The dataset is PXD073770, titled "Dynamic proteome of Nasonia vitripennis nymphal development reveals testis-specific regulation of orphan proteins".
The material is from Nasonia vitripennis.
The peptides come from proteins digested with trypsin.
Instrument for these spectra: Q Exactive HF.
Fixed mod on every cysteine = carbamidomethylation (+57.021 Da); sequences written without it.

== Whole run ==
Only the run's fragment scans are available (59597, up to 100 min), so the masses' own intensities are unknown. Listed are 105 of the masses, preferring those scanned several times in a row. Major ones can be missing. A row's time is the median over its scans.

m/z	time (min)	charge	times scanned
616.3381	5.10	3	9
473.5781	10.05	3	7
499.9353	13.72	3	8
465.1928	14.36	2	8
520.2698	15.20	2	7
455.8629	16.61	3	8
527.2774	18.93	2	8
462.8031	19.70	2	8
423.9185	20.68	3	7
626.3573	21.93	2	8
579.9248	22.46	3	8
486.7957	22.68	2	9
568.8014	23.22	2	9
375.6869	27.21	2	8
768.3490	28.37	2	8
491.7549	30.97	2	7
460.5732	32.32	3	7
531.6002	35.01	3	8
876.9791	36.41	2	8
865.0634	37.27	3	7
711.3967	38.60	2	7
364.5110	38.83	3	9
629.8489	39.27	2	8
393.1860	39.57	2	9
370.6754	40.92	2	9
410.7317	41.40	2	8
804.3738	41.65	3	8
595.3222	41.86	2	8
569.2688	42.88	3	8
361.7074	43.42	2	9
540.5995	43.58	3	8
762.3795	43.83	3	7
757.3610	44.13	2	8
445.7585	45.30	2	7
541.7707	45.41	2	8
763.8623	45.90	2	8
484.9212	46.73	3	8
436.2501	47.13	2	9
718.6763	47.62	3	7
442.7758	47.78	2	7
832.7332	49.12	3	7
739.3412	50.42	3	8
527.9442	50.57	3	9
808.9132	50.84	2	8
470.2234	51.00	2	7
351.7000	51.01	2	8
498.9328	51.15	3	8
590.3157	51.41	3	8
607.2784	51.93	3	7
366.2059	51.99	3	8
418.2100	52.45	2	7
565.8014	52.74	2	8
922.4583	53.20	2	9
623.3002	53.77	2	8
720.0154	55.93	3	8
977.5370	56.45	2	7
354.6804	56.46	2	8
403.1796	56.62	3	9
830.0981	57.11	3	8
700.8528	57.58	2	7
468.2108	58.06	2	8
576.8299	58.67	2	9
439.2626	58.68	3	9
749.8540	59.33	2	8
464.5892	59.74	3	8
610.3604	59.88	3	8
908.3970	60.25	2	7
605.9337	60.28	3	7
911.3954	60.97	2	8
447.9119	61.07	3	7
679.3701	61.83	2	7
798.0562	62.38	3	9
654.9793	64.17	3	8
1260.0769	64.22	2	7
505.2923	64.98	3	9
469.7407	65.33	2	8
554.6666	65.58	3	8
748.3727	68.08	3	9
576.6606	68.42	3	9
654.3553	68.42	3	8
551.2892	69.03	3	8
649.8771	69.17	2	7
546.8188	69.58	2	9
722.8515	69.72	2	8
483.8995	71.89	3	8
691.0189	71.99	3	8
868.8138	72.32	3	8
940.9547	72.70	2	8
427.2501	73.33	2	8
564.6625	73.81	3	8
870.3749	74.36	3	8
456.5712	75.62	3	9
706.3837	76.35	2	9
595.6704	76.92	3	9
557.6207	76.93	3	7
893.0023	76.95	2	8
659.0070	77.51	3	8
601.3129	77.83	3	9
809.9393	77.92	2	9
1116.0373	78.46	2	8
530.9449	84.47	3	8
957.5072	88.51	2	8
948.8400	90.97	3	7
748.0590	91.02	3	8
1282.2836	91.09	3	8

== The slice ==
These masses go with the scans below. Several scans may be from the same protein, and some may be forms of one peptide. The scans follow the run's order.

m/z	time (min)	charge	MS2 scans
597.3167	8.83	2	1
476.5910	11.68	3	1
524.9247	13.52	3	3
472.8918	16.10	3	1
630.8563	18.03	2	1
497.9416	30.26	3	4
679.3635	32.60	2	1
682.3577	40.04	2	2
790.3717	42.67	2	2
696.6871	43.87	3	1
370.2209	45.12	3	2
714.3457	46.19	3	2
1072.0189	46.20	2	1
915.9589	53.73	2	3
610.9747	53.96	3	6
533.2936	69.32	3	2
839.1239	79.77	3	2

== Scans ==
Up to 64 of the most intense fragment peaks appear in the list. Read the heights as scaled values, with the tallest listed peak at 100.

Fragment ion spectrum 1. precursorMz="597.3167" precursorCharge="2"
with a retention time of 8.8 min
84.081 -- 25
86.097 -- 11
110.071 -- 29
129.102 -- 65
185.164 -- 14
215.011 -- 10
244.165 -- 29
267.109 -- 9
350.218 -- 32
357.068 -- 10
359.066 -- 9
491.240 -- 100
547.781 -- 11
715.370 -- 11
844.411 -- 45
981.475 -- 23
Identified fragments:
84.081 → immonium K-NH3
86.097 → immonium L/I
110.071 → immonium H
129.102 → y_1-H2O
185.164 → a_2
244.165 → y_2
267.109 → internal HE
350.218 → b_3
491.240 → y_9++
547.781 → y_10++
715.370 → y_7
844.411 → y_8
981.475 → y_9
Best match: VIHETQGANPK (99%)

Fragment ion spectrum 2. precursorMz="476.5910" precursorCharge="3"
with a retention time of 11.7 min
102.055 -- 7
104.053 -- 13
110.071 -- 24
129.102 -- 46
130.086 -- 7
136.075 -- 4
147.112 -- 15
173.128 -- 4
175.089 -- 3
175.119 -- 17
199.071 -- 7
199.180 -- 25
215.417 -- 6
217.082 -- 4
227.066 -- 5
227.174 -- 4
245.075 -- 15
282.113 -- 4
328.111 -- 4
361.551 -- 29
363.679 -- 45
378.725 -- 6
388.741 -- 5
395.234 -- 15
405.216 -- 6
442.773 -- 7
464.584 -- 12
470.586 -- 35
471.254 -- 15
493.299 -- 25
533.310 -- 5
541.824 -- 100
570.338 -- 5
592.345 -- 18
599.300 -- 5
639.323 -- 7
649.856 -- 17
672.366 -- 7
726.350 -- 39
Identified fragments:
102.055 → a_1
175.119 → y_1
217.082 → a_2
227.066 → b_2-H2O
245.075 → b_2
328.111 → b_3-H2O
361.551 → y_9+++
378.725 → y_6++
395.234 → y_10+++
442.773 → y_7++
470.586 → p-H2O+++
493.299 → y_8++
533.310 → y_9-NH3++
541.824 → y_9++
592.345 → y_10++
649.856 → y_11++
Best match: EDTPTKRPNTIR (99%)

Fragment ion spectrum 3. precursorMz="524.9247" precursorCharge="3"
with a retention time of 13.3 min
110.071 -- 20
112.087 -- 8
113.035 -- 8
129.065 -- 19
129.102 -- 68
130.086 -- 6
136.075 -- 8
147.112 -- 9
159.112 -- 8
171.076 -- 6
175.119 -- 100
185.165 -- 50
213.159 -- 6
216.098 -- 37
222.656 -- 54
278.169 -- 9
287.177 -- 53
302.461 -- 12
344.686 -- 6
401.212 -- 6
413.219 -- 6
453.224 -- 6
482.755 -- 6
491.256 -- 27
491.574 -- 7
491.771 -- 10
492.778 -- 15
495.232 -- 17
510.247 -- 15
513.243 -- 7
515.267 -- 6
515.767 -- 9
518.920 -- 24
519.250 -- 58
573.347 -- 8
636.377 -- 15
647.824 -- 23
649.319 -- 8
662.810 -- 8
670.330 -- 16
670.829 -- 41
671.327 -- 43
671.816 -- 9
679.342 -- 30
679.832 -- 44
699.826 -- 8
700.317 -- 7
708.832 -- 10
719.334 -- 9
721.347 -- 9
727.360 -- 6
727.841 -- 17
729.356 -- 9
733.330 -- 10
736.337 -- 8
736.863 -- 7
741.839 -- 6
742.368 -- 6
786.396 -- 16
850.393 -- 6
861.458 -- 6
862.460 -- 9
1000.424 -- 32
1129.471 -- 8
Identified fragments:
110.071 → immonium H
112.087 → immonium R-NH3
175.119 → y_1
216.098 → b_2
222.656 → y_3++
278.169 → y_4-H2O++
287.177 → y_4++
344.686 → y_5++
413.219 → y_6++
482.755 → y_7-NH3++
518.920 → p-H2O+++
519.250 → p-NH3+++
573.347 → y_4
670.330 → y_10-H2O++
670.829 → y_10-NH3++
671.327 → y_10-NH3++ isotope
679.342 → y_10++
699.826 → b_11++
727.360 → y_11-H2O++
727.841 → y_11-NH3++
1000.424 → b_8
1129.471 → b_9
Best match: TNFNDRHDEIRR (99%)

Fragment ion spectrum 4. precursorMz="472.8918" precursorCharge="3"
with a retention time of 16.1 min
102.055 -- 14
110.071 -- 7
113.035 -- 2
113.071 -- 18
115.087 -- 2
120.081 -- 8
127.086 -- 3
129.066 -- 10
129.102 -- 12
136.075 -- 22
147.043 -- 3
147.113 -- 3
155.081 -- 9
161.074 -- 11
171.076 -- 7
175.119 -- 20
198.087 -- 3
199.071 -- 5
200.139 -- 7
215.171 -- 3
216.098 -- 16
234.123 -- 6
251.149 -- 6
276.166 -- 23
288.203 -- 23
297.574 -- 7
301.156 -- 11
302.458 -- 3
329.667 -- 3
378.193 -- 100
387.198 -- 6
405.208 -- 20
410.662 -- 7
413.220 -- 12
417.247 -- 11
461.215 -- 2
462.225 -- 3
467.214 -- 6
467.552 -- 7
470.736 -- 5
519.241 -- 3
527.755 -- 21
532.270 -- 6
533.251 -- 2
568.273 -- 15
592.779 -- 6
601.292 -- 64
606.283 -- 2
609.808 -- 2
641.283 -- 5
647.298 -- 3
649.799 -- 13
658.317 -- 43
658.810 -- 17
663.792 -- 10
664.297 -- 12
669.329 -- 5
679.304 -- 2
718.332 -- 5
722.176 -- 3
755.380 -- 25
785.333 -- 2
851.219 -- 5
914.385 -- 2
Against scan 3, the neutral mass is about 156.10 Da lighter. Recurring here: that scan's b_2 and y_1. Moved by the same mass, divided by the ion's charge: that scan's y_4 to 417.247 (y_3 here), y_10++ to 601.292 (y_9++ here).
Identified fragments:
102.055 → immonium E
110.071 → immonium H
120.081 → immonium F
175.119 → y_1
198.087 → b_2-H2O
199.071 → b_2-NH3
216.098 → b_2
288.203 → y_2
413.220 → y_6++
417.247 → y_3
462.225 → y_7-NH3++
467.214 → p-NH3+++
467.552 → p-NH3+++ isotope
470.736 → y_7++
519.241 → y_8-NH3++
527.755 → y_8++
532.270 → y_4
592.779 → y_9-NH3++
601.292 → y_9++
649.799 → y_10-NH3++
658.317 → y_10++
669.329 → y_5
Best match: TNFNDRHDEIR (99%)

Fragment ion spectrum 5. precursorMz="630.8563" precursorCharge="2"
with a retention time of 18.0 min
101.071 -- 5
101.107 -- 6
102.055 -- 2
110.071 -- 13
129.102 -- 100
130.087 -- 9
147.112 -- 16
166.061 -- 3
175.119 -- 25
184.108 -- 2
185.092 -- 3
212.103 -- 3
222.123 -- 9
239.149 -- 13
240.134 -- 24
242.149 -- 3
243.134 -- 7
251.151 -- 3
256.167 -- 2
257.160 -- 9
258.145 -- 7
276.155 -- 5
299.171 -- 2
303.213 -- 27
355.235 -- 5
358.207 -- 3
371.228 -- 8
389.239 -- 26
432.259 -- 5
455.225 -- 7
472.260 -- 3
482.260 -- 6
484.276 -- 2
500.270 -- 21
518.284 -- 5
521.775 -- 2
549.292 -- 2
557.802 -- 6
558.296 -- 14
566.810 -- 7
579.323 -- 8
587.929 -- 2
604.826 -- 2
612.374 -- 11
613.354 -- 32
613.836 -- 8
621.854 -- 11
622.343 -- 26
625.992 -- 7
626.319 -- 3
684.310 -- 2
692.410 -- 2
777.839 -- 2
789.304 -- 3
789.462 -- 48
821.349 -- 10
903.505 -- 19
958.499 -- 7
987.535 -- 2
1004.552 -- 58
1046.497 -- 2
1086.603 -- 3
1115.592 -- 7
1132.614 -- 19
Identified fragments:
101.071 → immonium Q
101.107 → a_1
102.055 → immonium E
175.119 → y_1
184.108 → internal NP-CO
212.103 → internal NP
239.149 → b_2-H2O
240.134 → b_2-NH3
257.160 → b_2
258.145 → internal EK
276.155 → b_5-H2O++
303.213 → y_2
358.207 → b_3
432.259 → y_3
455.225 → b_4-NH3
557.802 → y_9-H2O++
558.296 → y_9-NH3++
566.810 → y_9++
579.323 → y_4
621.854 → p-H2O++
622.343 → p-NH3++
692.410 → y_5
789.462 → y_6
903.505 → y_7
958.499 → b_8
987.535 → y_8-NH3
1004.552 → y_8
1086.603 → b_9
1115.592 → y_9-NH3
1132.614 → y_9
Best match: KQTNPLFEKR (99%)

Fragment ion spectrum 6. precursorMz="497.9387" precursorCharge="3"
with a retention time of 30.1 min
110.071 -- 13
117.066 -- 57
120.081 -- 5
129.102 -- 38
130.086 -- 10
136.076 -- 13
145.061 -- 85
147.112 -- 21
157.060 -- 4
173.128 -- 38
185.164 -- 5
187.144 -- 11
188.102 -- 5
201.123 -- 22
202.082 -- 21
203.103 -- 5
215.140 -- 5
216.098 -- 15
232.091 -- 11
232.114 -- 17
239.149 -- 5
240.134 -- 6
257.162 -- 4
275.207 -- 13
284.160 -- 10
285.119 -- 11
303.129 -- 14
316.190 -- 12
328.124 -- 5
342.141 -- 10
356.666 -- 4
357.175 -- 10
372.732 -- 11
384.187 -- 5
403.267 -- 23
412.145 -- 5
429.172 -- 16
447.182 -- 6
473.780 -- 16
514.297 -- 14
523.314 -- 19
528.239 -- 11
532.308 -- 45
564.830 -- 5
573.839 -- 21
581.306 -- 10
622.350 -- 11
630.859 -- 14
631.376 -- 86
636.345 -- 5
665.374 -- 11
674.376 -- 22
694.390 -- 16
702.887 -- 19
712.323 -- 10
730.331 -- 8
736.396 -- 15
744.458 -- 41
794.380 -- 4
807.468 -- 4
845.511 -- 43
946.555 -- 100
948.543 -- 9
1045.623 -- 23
Identified fragments:
117.066 → a_2
129.102 → y_1-H2O
130.086 → y_1-NH3
145.061 → b_2
147.112 → y_1
173.128 → internal TV-CO
187.144 → internal TL-CO
188.102 → internal NT-CO
201.123 → internal TV
202.082 → internal SN
203.103 → internal TT
215.140 → internal TL
216.098 → internal NT
232.091 → b_3
257.162 → internal QK
275.207 → y_2
285.119 → internal SNT-H2O
303.129 → internal SNT
316.190 → y_5++
328.124 → b_4-H2O
357.175 → internal VEQ
372.732 → y_6++
403.267 → y_3
429.172 → b_5-H2O
447.182 → b_5
473.780 → y_8++
514.297 → y_4-H2O
523.314 → y_9++
528.239 → b_6-H2O
532.308 → y_4
564.830 → y_10-H2O++
573.839 → y_10++
622.350 → y_11-NH3++
630.859 → y_11++
631.376 → y_5
665.374 → y_12-H2O++
674.376 → y_12++
702.887 → y_13++
730.331 → b_8-H2O
744.458 → y_6
845.511 → y_7
946.555 → y_8
1045.623 → y_9
Best match: SGSNTVTTLVEQKK (99%)

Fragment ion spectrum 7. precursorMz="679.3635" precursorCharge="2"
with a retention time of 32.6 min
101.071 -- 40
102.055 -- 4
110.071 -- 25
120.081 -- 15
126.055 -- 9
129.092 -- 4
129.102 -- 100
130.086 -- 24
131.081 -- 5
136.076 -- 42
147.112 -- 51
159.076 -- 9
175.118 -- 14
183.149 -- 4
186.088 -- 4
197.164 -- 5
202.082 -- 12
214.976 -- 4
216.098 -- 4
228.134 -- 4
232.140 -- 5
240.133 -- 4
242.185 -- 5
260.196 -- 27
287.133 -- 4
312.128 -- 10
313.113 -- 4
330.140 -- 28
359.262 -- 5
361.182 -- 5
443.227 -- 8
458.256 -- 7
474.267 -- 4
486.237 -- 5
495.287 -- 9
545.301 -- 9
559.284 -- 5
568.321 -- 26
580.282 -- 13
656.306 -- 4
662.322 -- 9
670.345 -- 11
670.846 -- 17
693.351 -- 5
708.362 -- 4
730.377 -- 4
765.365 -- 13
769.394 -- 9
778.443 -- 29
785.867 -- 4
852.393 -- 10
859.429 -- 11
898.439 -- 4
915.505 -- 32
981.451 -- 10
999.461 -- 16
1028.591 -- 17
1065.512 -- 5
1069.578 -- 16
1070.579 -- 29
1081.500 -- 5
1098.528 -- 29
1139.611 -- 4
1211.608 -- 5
Identified fragments: -
Best match: unidentified

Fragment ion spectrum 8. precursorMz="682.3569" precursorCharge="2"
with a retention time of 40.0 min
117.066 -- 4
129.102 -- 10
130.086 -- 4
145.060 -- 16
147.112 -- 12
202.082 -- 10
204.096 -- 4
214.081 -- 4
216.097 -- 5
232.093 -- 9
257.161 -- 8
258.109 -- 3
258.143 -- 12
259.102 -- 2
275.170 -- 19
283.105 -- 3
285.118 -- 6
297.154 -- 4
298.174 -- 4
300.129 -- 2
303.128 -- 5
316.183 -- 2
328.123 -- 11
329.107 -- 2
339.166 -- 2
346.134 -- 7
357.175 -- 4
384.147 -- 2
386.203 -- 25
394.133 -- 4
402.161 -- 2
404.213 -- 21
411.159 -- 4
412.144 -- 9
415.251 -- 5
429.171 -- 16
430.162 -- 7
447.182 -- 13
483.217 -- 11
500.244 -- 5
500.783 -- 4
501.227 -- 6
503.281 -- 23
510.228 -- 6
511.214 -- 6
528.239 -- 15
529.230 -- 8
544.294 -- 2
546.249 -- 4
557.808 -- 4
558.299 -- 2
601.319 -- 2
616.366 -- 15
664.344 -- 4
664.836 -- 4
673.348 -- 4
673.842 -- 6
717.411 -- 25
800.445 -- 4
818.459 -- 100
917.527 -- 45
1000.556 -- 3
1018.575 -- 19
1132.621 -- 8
Relative to scan 6, the neutral mass is about 128.10 Da lighter. Shared peaks include that scan's b_2, b_3, b_5 and y_1. Moved by the same mass: scan 6's y_3 to 275.170 (y_2 here), y_4 to 404.213 (y_3 here), y_5 to 503.281 (y_4 here), y_6 to 616.366 (y_5 here), y_7 to 717.411 (y_6 here).
Identified fragments:
117.066 → a_2
129.102 → y_1-H2O
130.086 → y_1-NH3
145.060 → b_2
147.112 → y_1
202.082 → internal SN
204.096 → a_3
214.081 → b_3-H2O
216.097 → internal NT
232.093 → b_3
257.161 → y_2-H2O
258.109 → internal EQ
258.143 → y_2-NH3
259.102 → internal GSN
275.170 → y_2
285.118 → internal SNT-H2O
298.174 → internal TTL-H2O
303.128 → internal SNT
316.183 → internal TTL
328.123 → b_4-H2O
329.107 → b_4-NH3
339.166 → internal VEQ-H2O
346.134 → b_4
357.175 → internal VEQ
386.203 → y_3-H2O
404.213 → y_3
415.251 → internal VTTL
429.171 → b_5-H2O
447.182 → b_5
500.783 → y_9-H2O++
503.281 → y_4
528.239 → b_6-H2O
546.249 → b_6
557.808 → y_10-H2O++
558.299 → y_10-NH3++
601.319 → y_11-H2O++
616.366 → y_5
673.348 → p-H2O++
673.842 → p-NH3++
717.411 → y_6
800.445 → y_7-H2O
818.459 → y_7
917.527 → y_8
1000.556 → y_9-H2O
1018.575 → y_9
1132.621 → y_10
Best match: SGSNTVTTLVEQK (99%)

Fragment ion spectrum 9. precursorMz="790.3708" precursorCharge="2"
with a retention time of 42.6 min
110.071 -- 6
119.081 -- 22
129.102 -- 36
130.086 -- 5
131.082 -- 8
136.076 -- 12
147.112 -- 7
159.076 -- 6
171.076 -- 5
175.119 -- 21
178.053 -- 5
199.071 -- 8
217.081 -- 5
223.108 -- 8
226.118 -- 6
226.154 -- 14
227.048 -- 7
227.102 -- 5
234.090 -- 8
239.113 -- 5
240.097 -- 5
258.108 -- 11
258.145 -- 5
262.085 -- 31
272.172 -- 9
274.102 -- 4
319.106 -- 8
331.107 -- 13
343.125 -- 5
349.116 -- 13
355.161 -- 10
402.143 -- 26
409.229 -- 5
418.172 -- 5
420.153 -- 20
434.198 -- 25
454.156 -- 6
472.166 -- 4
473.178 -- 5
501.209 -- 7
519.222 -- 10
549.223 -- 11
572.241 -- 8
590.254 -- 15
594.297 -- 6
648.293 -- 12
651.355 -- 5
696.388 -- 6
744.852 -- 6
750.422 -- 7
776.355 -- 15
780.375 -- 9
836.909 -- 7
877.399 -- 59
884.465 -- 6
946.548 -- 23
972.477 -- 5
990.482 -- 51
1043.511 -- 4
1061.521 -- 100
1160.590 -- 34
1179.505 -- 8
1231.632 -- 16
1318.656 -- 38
Identified fragments:
131.082 → internal SA-CO
159.076 → internal SA
175.119 → y_1
234.090 → a_2
258.145 → internal SAV
262.085 → b_2
319.106 → internal CSA
331.107 → b_3-H2O
349.116 → b_3
402.143 → b_4-H2O
418.172 → internal CSAV
420.153 → b_4
434.198 → y_4
501.209 → b_5-H2O
519.222 → b_5
549.223 → y_5
590.254 → b_6
648.293 → y_6
776.355 → y_7
877.399 → y_8
972.477 → y_9-H2O
990.482 → y_9
1043.511 → y_10-H2O
1061.521 → y_10
1160.590 → y_11
1231.632 → y_12
1318.656 → y_13
Best match: TCSAVALTQVDSGDR (99%)

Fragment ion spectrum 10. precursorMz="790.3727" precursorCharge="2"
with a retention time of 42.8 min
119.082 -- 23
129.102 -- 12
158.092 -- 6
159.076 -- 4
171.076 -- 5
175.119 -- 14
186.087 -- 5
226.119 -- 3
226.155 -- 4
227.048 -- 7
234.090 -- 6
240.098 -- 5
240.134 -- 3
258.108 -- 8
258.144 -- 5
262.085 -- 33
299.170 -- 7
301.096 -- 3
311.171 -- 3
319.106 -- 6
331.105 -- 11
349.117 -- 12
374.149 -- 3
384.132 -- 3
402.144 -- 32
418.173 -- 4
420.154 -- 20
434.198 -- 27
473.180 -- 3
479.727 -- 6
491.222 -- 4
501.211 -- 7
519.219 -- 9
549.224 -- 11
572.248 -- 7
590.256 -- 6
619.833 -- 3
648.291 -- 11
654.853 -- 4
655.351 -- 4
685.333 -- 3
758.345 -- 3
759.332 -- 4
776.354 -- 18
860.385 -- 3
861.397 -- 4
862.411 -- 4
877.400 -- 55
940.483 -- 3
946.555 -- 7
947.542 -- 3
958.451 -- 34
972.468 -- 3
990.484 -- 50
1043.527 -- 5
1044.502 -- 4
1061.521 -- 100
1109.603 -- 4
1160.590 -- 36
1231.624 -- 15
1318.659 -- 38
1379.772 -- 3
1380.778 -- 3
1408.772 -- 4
The same precursor as scan 9 and at about the same time. Shared peaks include that scan's y_6, y_7, y_8, y_9, y_10, y_11, y_12 and y_13.
Identified fragments:
158.092 → y_1-NH3
159.076 → internal SA
175.119 → y_1
234.090 → a_2
240.134 → internal SAV-H2O
258.144 → internal SAV
262.085 → b_2
301.096 → internal CSA-H2O
319.106 → internal CSA
331.105 → b_3-H2O
349.117 → b_3
402.144 → b_4-H2O
418.173 → internal CSAV
420.154 → b_4
434.198 → y_4
501.211 → b_5-H2O
519.219 → b_5
549.224 → y_5
572.248 → b_6-H2O
590.256 → b_6
648.291 → y_6
685.333 → b_7-H2O
758.345 → y_7-H2O
759.332 → y_7-NH3
776.354 → y_7
877.400 → y_8
972.468 → y_9-H2O
990.484 → y_9
1044.502 → y_10-NH3
1061.521 → y_10
1160.590 → y_11
1231.624 → y_12
1318.659 → y_13
Best match: TCSAVALTQVDSGDR (99%)
Likely interfering peptide: NALSARPITGQQAVPGAANMQNR/3 at m/z 789.08, with b_2 186.087, b_3 299.170, y_8 861.397, y_9 958.451, b_11 1109.603

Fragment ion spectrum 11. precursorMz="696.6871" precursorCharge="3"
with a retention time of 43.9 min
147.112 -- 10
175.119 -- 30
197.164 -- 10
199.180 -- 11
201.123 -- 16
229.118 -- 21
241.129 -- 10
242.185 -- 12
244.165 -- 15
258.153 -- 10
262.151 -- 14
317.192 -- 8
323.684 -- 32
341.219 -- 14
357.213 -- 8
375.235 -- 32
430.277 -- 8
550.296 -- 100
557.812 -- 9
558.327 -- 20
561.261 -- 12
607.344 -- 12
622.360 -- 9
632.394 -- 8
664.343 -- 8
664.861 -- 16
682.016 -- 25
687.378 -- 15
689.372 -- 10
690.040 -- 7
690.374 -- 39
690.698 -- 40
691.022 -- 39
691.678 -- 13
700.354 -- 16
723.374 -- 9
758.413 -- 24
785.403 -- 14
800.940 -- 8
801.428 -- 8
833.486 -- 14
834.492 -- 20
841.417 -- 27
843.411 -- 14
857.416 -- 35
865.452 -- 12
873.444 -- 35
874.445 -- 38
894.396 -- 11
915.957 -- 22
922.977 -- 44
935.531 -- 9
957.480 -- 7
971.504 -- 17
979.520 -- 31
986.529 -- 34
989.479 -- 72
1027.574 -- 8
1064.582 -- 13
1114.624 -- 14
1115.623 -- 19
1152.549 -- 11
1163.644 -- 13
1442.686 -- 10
Identified fragments:
175.119 → y_1
201.123 → internal LS
229.118 → internal DI
241.129 → b_2-NH3
258.153 → b_2
262.151 → y_2
323.684 → y_5++
375.235 → y_3
550.296 → y_9++
664.343 → b_12++
689.372 → b_6
691.022 → p-NH3+++
700.354 → y_12++
785.403 → y_14++
841.417 → y_7-NH3
857.416 → b_15++
874.445 → b_8
915.957 → y_16++
957.480 → b_17++
989.479 → b_9
Best match: TRNFGIGQDIQPDRDLSR (90%)

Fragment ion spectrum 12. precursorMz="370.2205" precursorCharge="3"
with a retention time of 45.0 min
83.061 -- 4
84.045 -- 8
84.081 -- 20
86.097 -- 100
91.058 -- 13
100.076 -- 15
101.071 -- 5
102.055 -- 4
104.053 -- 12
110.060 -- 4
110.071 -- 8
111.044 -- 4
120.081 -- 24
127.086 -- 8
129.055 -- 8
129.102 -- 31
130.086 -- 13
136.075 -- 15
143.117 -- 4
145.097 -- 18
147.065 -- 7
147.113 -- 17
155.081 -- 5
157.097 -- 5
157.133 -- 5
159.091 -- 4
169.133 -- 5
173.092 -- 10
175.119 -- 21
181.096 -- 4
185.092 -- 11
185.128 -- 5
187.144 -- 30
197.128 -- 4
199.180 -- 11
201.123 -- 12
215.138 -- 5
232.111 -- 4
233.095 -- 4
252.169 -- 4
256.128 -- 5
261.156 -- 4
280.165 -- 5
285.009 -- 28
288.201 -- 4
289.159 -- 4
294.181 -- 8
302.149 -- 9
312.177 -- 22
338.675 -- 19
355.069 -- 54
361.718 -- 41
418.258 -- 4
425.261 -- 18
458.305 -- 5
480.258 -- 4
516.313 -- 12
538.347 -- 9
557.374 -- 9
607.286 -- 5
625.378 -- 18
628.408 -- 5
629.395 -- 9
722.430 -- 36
Identified fragments:
86.097 → immonium L/I
110.071 → immonium H
145.097 → a_2
155.081 → b_2-H2O
173.092 → b_2
175.119 → y_1
256.128 → b_3-H2O
312.177 → y_2
361.718 → y_6++
418.258 → y_7++
425.261 → y_3
538.347 → y_4
625.378 → y_5
722.430 → y_6
Best match: ATTLPSILHR (99%)

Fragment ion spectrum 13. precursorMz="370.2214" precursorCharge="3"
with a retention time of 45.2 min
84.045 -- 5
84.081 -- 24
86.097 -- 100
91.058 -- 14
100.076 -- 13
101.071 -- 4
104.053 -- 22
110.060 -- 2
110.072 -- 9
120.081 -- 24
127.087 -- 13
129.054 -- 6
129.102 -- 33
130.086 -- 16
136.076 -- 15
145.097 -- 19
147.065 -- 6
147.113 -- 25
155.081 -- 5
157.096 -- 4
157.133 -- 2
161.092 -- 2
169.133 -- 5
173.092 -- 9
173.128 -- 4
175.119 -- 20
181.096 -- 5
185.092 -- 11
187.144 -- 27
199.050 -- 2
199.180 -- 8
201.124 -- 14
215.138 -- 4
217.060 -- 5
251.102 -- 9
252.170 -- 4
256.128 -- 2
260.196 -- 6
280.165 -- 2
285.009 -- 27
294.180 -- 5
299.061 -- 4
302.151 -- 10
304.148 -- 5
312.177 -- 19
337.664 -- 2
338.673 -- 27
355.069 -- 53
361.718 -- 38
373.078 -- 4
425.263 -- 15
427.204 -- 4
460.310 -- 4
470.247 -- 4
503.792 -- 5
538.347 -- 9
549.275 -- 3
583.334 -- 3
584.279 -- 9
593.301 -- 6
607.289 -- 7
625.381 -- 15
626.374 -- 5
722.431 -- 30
Same precursor as scan 12 and at about the same time. The peaks in common include that scan's b_2, y_1, y_2, y_3, y_4, y_5, y_6 and y_6++.
Identified fragments:
86.097 → immonium L/I
110.072 → immonium H
145.097 → a_2
155.081 → b_2-H2O
173.092 → b_2
175.119 → y_1
256.128 → b_3-H2O
312.177 → y_2
361.718 → y_6++
425.263 → y_3
538.347 → y_4
625.381 → y_5
722.431 → y_6
Best match: ATTLPSILHR (99%)

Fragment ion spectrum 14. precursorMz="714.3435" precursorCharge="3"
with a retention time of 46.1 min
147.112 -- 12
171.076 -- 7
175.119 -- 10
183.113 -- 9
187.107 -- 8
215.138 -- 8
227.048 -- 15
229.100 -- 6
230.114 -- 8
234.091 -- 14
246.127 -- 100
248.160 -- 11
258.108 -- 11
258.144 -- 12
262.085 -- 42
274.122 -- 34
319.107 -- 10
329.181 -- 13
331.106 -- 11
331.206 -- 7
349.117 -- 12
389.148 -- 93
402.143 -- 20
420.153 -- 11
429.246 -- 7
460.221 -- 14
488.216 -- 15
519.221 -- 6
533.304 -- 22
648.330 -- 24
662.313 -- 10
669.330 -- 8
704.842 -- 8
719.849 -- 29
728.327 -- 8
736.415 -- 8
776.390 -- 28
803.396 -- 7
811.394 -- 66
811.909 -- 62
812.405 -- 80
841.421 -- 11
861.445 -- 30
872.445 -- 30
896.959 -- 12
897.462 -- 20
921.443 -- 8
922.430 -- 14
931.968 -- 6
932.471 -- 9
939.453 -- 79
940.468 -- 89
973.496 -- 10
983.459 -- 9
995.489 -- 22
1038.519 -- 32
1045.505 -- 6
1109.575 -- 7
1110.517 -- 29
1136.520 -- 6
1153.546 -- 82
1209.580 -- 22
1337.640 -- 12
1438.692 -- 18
Relative to scan 10, this peptide measures about 561.28 Da heavier. Recurring here: scan 10's b_2, b_3, b_4 and b_5. Moved by the same mass: that scan's y_4 to 995.489 (y_9 here), y_5 to 1110.517 (y_10 here), y_6 to 1209.580 (y_11 here), y_7 to 1337.640 (y_12 here), y_8 to 1438.692 (y_13 here).
Identified fragments:
147.112 → y_1
234.091 → a_2
248.160 → y_2
258.144 → internal SAV
262.085 → b_2
319.107 → internal CSA
329.181 → internal TQV
331.106 → b_3-H2O
349.117 → b_3
402.143 → b_4-H2O
420.153 → b_4
519.221 → b_5
669.330 → y_12++
719.849 → y_13++
736.415 → y_6
776.390 → y_14++
803.396 → y_15-NH3++
811.909 → y_15++
812.405 → y_15++ isotope
861.445 → y_16++
896.959 → y_17++
897.462 → y_17++ isotope
931.968 → y_18-NH3++
932.471 → y_18-NH3++ isotope
940.468 → y_18++
995.489 → y_9
1110.517 → y_10
1209.580 → y_11
1337.640 → y_12
1438.692 → y_13
Best match: TCSAVALTQVDSGDRANFTK (90%)
Likely interfering peptide: CLDVQYDTTGVR/2 at m/z 713.84, with y_1 175.119, b_2 274.122, y_3 331.206, b_3 389.148, b_4 488.216, y_5 533.304, y_6 648.330, y_7 811.394, y_8 939.453, y_9 1038.519, y_10 1153.546

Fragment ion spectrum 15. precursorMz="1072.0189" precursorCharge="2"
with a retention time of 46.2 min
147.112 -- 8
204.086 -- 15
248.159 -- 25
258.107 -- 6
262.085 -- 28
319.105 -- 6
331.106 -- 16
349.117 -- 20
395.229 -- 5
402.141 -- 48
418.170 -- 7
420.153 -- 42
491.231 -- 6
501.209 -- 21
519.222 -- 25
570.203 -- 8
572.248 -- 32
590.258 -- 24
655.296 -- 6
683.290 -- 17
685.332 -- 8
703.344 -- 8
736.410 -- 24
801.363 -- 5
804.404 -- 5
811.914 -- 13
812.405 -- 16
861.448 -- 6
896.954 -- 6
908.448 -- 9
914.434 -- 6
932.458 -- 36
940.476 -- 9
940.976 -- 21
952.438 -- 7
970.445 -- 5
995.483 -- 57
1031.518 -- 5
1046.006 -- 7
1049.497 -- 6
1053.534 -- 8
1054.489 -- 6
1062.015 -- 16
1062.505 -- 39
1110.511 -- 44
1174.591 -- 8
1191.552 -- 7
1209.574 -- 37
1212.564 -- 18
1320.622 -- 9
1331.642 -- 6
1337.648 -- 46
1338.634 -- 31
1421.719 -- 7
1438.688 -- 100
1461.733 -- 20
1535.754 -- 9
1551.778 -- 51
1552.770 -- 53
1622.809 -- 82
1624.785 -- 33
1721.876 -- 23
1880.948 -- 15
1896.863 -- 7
Identified fragments:
147.112 → y_1
248.159 → y_2
262.085 → b_2
319.105 → internal CSA
331.106 → b_3-H2O
349.117 → b_3
395.229 → y_3
402.141 → b_4-H2O
420.153 → b_4
501.209 → b_5-H2O
519.222 → b_5
572.248 → b_6-H2O
590.258 → b_6
685.332 → b_7-H2O
703.344 → b_7
736.410 → y_6
811.914 → y_15++
861.448 → y_16++
896.954 → y_17++
908.448 → y_8
914.434 → b_9-H2O
932.458 → b_9
940.476 → y_18++
940.976 → y_18++ isotope
995.483 → y_9
1031.518 → b_10
1062.015 → p-H2O++
1062.505 → p-NH3++
1110.511 → y_10
1191.552 → y_11-H2O
1209.574 → y_11
1320.622 → y_12-NH3
1337.648 → y_12
1438.688 → y_13
1551.778 → y_14
1552.770 → y_14 isotope
1622.809 → y_15
1721.876 → y_16
Best match: TCSAVALTQVDSGDRANFTK as its M+2 isotope (99%)

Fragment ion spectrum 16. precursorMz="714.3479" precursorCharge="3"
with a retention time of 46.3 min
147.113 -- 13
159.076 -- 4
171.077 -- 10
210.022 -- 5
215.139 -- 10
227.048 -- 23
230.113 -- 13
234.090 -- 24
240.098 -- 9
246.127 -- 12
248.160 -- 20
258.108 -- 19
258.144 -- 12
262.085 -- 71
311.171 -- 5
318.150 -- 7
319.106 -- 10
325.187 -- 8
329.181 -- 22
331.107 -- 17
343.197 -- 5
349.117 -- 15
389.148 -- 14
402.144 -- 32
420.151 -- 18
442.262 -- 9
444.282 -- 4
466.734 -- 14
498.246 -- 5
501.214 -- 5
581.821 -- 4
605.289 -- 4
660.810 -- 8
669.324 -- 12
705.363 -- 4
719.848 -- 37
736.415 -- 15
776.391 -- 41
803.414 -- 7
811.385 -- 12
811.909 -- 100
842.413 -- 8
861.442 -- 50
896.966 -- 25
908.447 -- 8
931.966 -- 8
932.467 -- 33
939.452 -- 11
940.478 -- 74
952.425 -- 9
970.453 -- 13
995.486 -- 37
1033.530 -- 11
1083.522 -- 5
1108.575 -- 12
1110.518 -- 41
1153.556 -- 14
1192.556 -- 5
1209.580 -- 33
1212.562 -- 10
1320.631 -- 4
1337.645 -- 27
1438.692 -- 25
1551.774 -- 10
Same precursor as scan 14 and at about the same time. Shared peaks include that scan's y_12++, y_13, y_13++, y_14++, y_15++, y_16++, y_17++ and y_18++.
Identified fragments:
147.113 → y_1
159.076 → internal SA
215.139 → internal LT
230.113 → internal TQ
234.090 → a_2
248.160 → y_2
258.144 → internal SAV
262.085 → b_2
311.171 → internal TQV-H2O
319.106 → internal CSA
325.187 → internal LTQ-H2O
329.181 → internal TQV
331.107 → b_3-H2O
343.197 → internal LTQ
349.117 → b_3
402.144 → b_4-H2O
420.151 → b_4
442.262 → internal LTQV
498.246 → y_9++
501.214 → b_5-H2O
605.289 → y_11++
660.810 → y_12-NH3++
669.324 → y_12++
719.848 → y_13++
736.415 → y_6
776.391 → y_14++
811.909 → y_15++
861.442 → y_16++
896.966 → y_17++
908.447 → y_8
931.966 → y_18-NH3++
940.478 → y_18++
995.486 → y_9
1110.518 → y_10
1192.556 → y_11-NH3
1209.580 → y_11
1320.631 → y_12-NH3
1337.645 → y_12
1438.692 → y_13
1551.774 → y_14
Best match: TCSAVALTQVDSGDRANFTK (99%)

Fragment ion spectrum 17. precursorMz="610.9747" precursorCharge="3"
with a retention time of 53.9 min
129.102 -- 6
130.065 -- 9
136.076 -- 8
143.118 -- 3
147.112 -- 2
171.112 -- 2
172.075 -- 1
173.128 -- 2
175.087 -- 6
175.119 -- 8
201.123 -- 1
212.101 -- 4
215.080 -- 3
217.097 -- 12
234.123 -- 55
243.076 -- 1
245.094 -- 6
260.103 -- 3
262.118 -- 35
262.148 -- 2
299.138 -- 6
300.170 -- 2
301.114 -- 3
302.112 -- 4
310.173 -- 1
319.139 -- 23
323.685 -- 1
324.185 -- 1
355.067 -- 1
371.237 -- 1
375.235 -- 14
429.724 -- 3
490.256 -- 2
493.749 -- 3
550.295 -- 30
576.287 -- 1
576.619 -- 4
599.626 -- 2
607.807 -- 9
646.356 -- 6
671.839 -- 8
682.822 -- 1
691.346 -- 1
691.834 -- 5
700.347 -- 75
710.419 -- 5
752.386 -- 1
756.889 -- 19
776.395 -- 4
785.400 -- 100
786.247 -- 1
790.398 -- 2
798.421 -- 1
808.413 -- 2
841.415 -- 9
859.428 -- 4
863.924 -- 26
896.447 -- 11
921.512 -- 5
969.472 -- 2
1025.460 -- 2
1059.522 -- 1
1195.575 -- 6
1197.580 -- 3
Compared with scan 11, this peptide measures about 257.14 Da lighter. Recurring here: scan 11's y_1, y_2, y_3, y_5++, y_9++ and y_12++.
Identified fragments:
143.118 → internal GI-CO
171.112 → internal GI
173.128 → internal LS-CO
175.119 → y_1
201.123 → internal LS
234.123 → a_2
245.094 → b_2-NH3
262.118 → b_2
262.148 → y_2
301.114 → internal GQD
302.112 → b_3-NH3
319.139 → b_3
323.685 → y_5++
375.235 → y_3
429.724 → y_7++
490.256 → y_4
493.749 → y_8++
550.295 → y_9++
607.807 → y_10++
646.356 → y_5
671.839 → y_11++
691.346 → y_12-H2O++
691.834 → y_12-NH3++
700.347 → y_12++
756.889 → y_13++
841.415 → y_7-NH3
969.472 → y_8-NH3
1197.580 → y_10-NH3
Best match: NFGIGQDIQPDRDLSR (99%)

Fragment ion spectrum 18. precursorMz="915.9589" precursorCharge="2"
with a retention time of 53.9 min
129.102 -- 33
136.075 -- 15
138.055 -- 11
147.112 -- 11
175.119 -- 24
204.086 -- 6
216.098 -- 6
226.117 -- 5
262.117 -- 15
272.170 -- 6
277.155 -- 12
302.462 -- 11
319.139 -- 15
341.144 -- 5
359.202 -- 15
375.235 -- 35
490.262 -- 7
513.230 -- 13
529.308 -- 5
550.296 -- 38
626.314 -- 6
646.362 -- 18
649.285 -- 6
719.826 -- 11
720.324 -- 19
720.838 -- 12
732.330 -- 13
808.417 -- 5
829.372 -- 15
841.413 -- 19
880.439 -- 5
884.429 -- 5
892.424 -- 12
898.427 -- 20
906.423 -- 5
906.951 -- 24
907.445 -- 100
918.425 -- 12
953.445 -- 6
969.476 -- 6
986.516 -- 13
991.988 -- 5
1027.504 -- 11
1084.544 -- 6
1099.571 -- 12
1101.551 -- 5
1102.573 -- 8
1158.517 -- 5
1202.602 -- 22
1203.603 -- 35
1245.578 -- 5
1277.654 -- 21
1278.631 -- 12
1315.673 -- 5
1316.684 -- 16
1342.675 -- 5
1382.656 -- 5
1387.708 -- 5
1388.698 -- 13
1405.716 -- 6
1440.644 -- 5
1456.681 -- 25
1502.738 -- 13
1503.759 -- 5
Same neutral mass as scan 17, at another charge and at about the same time. The peaks in common include scan 17's b_2, b_3, y_1, y_3, y_4, y_5 and y_9++.
Identified fragments:
175.119 → y_1
226.117 → internal QP
262.117 → b_2
319.139 → b_3
341.144 → internal QPD
375.235 → y_3
490.262 → y_4
550.296 → y_9++
646.362 → y_5
720.324 → b_13-NH3++
732.330 → b_7
841.413 → y_7-NH3
906.951 → p-H2O++
907.445 → p-NH3++
969.476 → y_8-NH3
1342.675 → y_11
1382.656 → y_12-NH3
1456.681 → b_13
Best match: NFGIGQDIQPDRDLSR (99%)
Likely interfering peptide: TPQDAITDNTEIAVSPR/2 at m/z 914.45, with y_2 272.170, y_3 359.202, b_5 513.230, y_5 529.308, b_6 626.314, y_10 1101.551, y_11 1202.602

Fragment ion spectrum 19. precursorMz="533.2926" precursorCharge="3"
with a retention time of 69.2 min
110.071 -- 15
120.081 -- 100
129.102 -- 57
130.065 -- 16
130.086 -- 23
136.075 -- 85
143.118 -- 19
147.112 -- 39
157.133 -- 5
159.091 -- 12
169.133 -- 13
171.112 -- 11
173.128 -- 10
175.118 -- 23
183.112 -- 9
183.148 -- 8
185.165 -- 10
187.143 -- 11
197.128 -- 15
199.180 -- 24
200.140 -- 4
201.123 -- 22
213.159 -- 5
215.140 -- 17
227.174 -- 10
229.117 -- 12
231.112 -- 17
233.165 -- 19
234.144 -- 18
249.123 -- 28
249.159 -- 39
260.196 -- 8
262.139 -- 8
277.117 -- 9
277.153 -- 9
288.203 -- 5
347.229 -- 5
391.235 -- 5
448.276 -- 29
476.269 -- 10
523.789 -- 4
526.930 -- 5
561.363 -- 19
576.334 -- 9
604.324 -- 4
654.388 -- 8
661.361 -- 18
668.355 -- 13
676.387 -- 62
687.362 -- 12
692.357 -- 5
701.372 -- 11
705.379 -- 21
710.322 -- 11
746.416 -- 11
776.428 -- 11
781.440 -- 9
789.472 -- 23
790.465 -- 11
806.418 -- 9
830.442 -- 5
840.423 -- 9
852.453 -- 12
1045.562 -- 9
Identified fragments:
120.081 → immonium F
129.102 → y_1-H2O
130.086 → y_1-NH3
147.112 → y_1
169.133 → a_2
197.128 → b_2
262.139 → y_2
391.235 → b_4
476.269 → y_4
604.324 → y_5
687.362 → y_6-H2O
692.357 → y_12-H2O++
701.372 → y_12++
705.379 → y_6
746.416 → b_7
852.453 → y_7
Best match: VPPPINQFTQTLDK (99%)

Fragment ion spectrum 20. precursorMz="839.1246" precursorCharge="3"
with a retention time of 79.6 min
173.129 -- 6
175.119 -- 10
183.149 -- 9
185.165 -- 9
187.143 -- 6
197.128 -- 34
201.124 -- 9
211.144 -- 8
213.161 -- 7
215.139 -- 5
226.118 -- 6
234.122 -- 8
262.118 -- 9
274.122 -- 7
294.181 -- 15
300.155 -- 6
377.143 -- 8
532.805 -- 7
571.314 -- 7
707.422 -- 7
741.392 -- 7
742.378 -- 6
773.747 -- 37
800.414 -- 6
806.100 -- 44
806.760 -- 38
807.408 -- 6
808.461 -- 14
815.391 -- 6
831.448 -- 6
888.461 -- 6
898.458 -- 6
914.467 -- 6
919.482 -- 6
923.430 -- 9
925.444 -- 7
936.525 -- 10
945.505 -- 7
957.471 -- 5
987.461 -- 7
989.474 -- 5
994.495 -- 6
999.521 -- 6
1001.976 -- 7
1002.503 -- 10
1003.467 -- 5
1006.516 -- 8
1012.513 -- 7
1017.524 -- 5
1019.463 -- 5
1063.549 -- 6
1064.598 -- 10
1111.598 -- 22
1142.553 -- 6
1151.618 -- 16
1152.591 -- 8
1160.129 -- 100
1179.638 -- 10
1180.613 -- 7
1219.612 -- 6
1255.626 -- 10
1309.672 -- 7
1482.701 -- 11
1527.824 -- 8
Against scan 19, the neutral mass is about 917.50 Da heavier. Shared peaks include that scan's b_2. Shifted by that mass, divided by the ion's charge: that scan's y_1 to 1064.598 (y_9 here), y_2 to 1179.638 (y_10 here), y_12++ to 1160.129 (y_20++ here).
Identified fragments:
197.128 → b_2
294.181 → b_3
532.805 → y_9++
707.422 → y_6
773.747 → y_20+++
806.100 → y_21+++
808.461 → y_7
919.482 → y_8-NH3
936.525 → y_8
1006.516 → y_17++
1064.598 → y_9
1111.598 → b_20++
1151.618 → y_20-NH3++
1160.129 → y_20++
1179.638 → y_10
Best match: VPPPINQFTQTLDKQTATQLFK (90%)

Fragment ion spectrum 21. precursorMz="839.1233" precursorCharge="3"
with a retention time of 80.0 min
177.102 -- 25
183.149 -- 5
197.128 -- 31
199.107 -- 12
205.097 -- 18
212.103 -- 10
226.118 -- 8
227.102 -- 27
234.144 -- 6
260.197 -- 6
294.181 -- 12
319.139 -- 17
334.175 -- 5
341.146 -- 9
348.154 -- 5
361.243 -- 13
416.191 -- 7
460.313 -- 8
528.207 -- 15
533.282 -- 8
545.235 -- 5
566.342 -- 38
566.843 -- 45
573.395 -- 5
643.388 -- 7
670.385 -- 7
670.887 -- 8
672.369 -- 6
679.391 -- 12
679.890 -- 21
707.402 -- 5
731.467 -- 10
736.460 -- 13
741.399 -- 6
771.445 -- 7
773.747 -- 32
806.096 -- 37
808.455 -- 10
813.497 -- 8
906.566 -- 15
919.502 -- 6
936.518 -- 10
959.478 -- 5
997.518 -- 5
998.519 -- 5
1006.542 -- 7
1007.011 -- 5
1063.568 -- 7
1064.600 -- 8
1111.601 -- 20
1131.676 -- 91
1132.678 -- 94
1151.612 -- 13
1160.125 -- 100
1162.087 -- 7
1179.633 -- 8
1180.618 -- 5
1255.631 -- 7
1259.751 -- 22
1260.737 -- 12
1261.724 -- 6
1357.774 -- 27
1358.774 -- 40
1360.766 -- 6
Same precursor as scan 20 and at about the same time. The peaks in common include scan 20's b_20++, y_7, y_8, y_9, y_10, y_20++, y_20+++ and y_21+++.
Identified fragments:
197.128 → b_2
294.181 → b_3
707.402 → y_6
741.399 → y_19+++
773.747 → y_20+++
806.096 → y_21+++
808.455 → y_7
919.502 → y_8-NH3
936.518 → y_8
997.518 → y_17-H2O++
1006.542 → y_17++
1064.600 → y_9
1111.601 → b_20++
1151.612 → y_20-NH3++
1160.125 → y_20++
1179.633 → y_10
Best match: VPPPINQFTQTLDKQTATQLFK (90%)

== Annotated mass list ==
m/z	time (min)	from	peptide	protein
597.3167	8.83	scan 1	VIHETQGANPK	Dicer-2 (A0A7M7Q6R1)
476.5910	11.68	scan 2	EDTPTKRPNTIR	60S ribosomal protein L7a (A0A7M6UVP5)
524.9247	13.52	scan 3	TNFNDRHDEIRR	60S ribosomal protein L7a (A0A7M6UVP5)
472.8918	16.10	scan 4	TNFNDRHDEIR	60S ribosomal protein L7a (A0A7M6UVP5)
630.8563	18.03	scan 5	KQTNPLFEKR	60S ribosomal protein L7a (A0A7M6UVP5)
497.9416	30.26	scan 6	SGSNTVTTLVEQKK	60S ribosomal protein L7a (A0A7M6UVP5)
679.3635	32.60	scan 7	not assigned	-
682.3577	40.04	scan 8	SGSNTVTTLVEQK	60S ribosomal protein L7a (A0A7M6UVP5)
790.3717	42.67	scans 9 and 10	TCSAVALTQVDSGDR	60S ribosomal protein L7a (A0A7M6UVP5)
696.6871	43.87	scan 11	TRNFGIGQDIQPDRDLSR	60S ribosomal protein L7a (A0A7M6UVP5)
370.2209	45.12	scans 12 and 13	ATTLPSILHR	Dicer-2 (A0A7M7Q6R1)
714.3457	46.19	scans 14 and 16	TCSAVALTQVDSGDRANFTK	60S ribosomal protein L7a (A0A7M6UVP5)
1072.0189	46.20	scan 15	TCSAVALTQVDSGDRANFTK as its M+2 isotope	60S ribosomal protein L7a (A0A7M6UVP5)
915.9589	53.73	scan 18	NFGIGQDIQPDRDLSR	60S ribosomal protein L7a (A0A7M6UVP5)
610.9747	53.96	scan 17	NFGIGQDIQPDRDLSR	60S ribosomal protein L7a (A0A7M6UVP5)
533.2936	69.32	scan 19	VPPPINQFTQTLDK	60S ribosomal protein L7a (A0A7M6UVP5)
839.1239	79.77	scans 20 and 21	VPPPINQFTQTLDKQTATQLFK	60S ribosomal protein L7a (A0A7M6UVP5)

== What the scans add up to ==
- Scans 1, 12 and 13: 2 peptides of Dicer-2 (A0A7M7Q6R1). These scans cover residues 963-972 and 1551-1561 of its 1615 residues.
- Scans 2, 3, 4, 5, 6, 8, 9, 10, 11, 14, 15, 16, 17, 18, 19, 20 and 21: 12 peptides of 60S ribosomal protein L7a (A0A7M6UVP5). These scans cover residues 28-55, 78-99, 128-153, 200-219 and 226-237 of its 268 residues.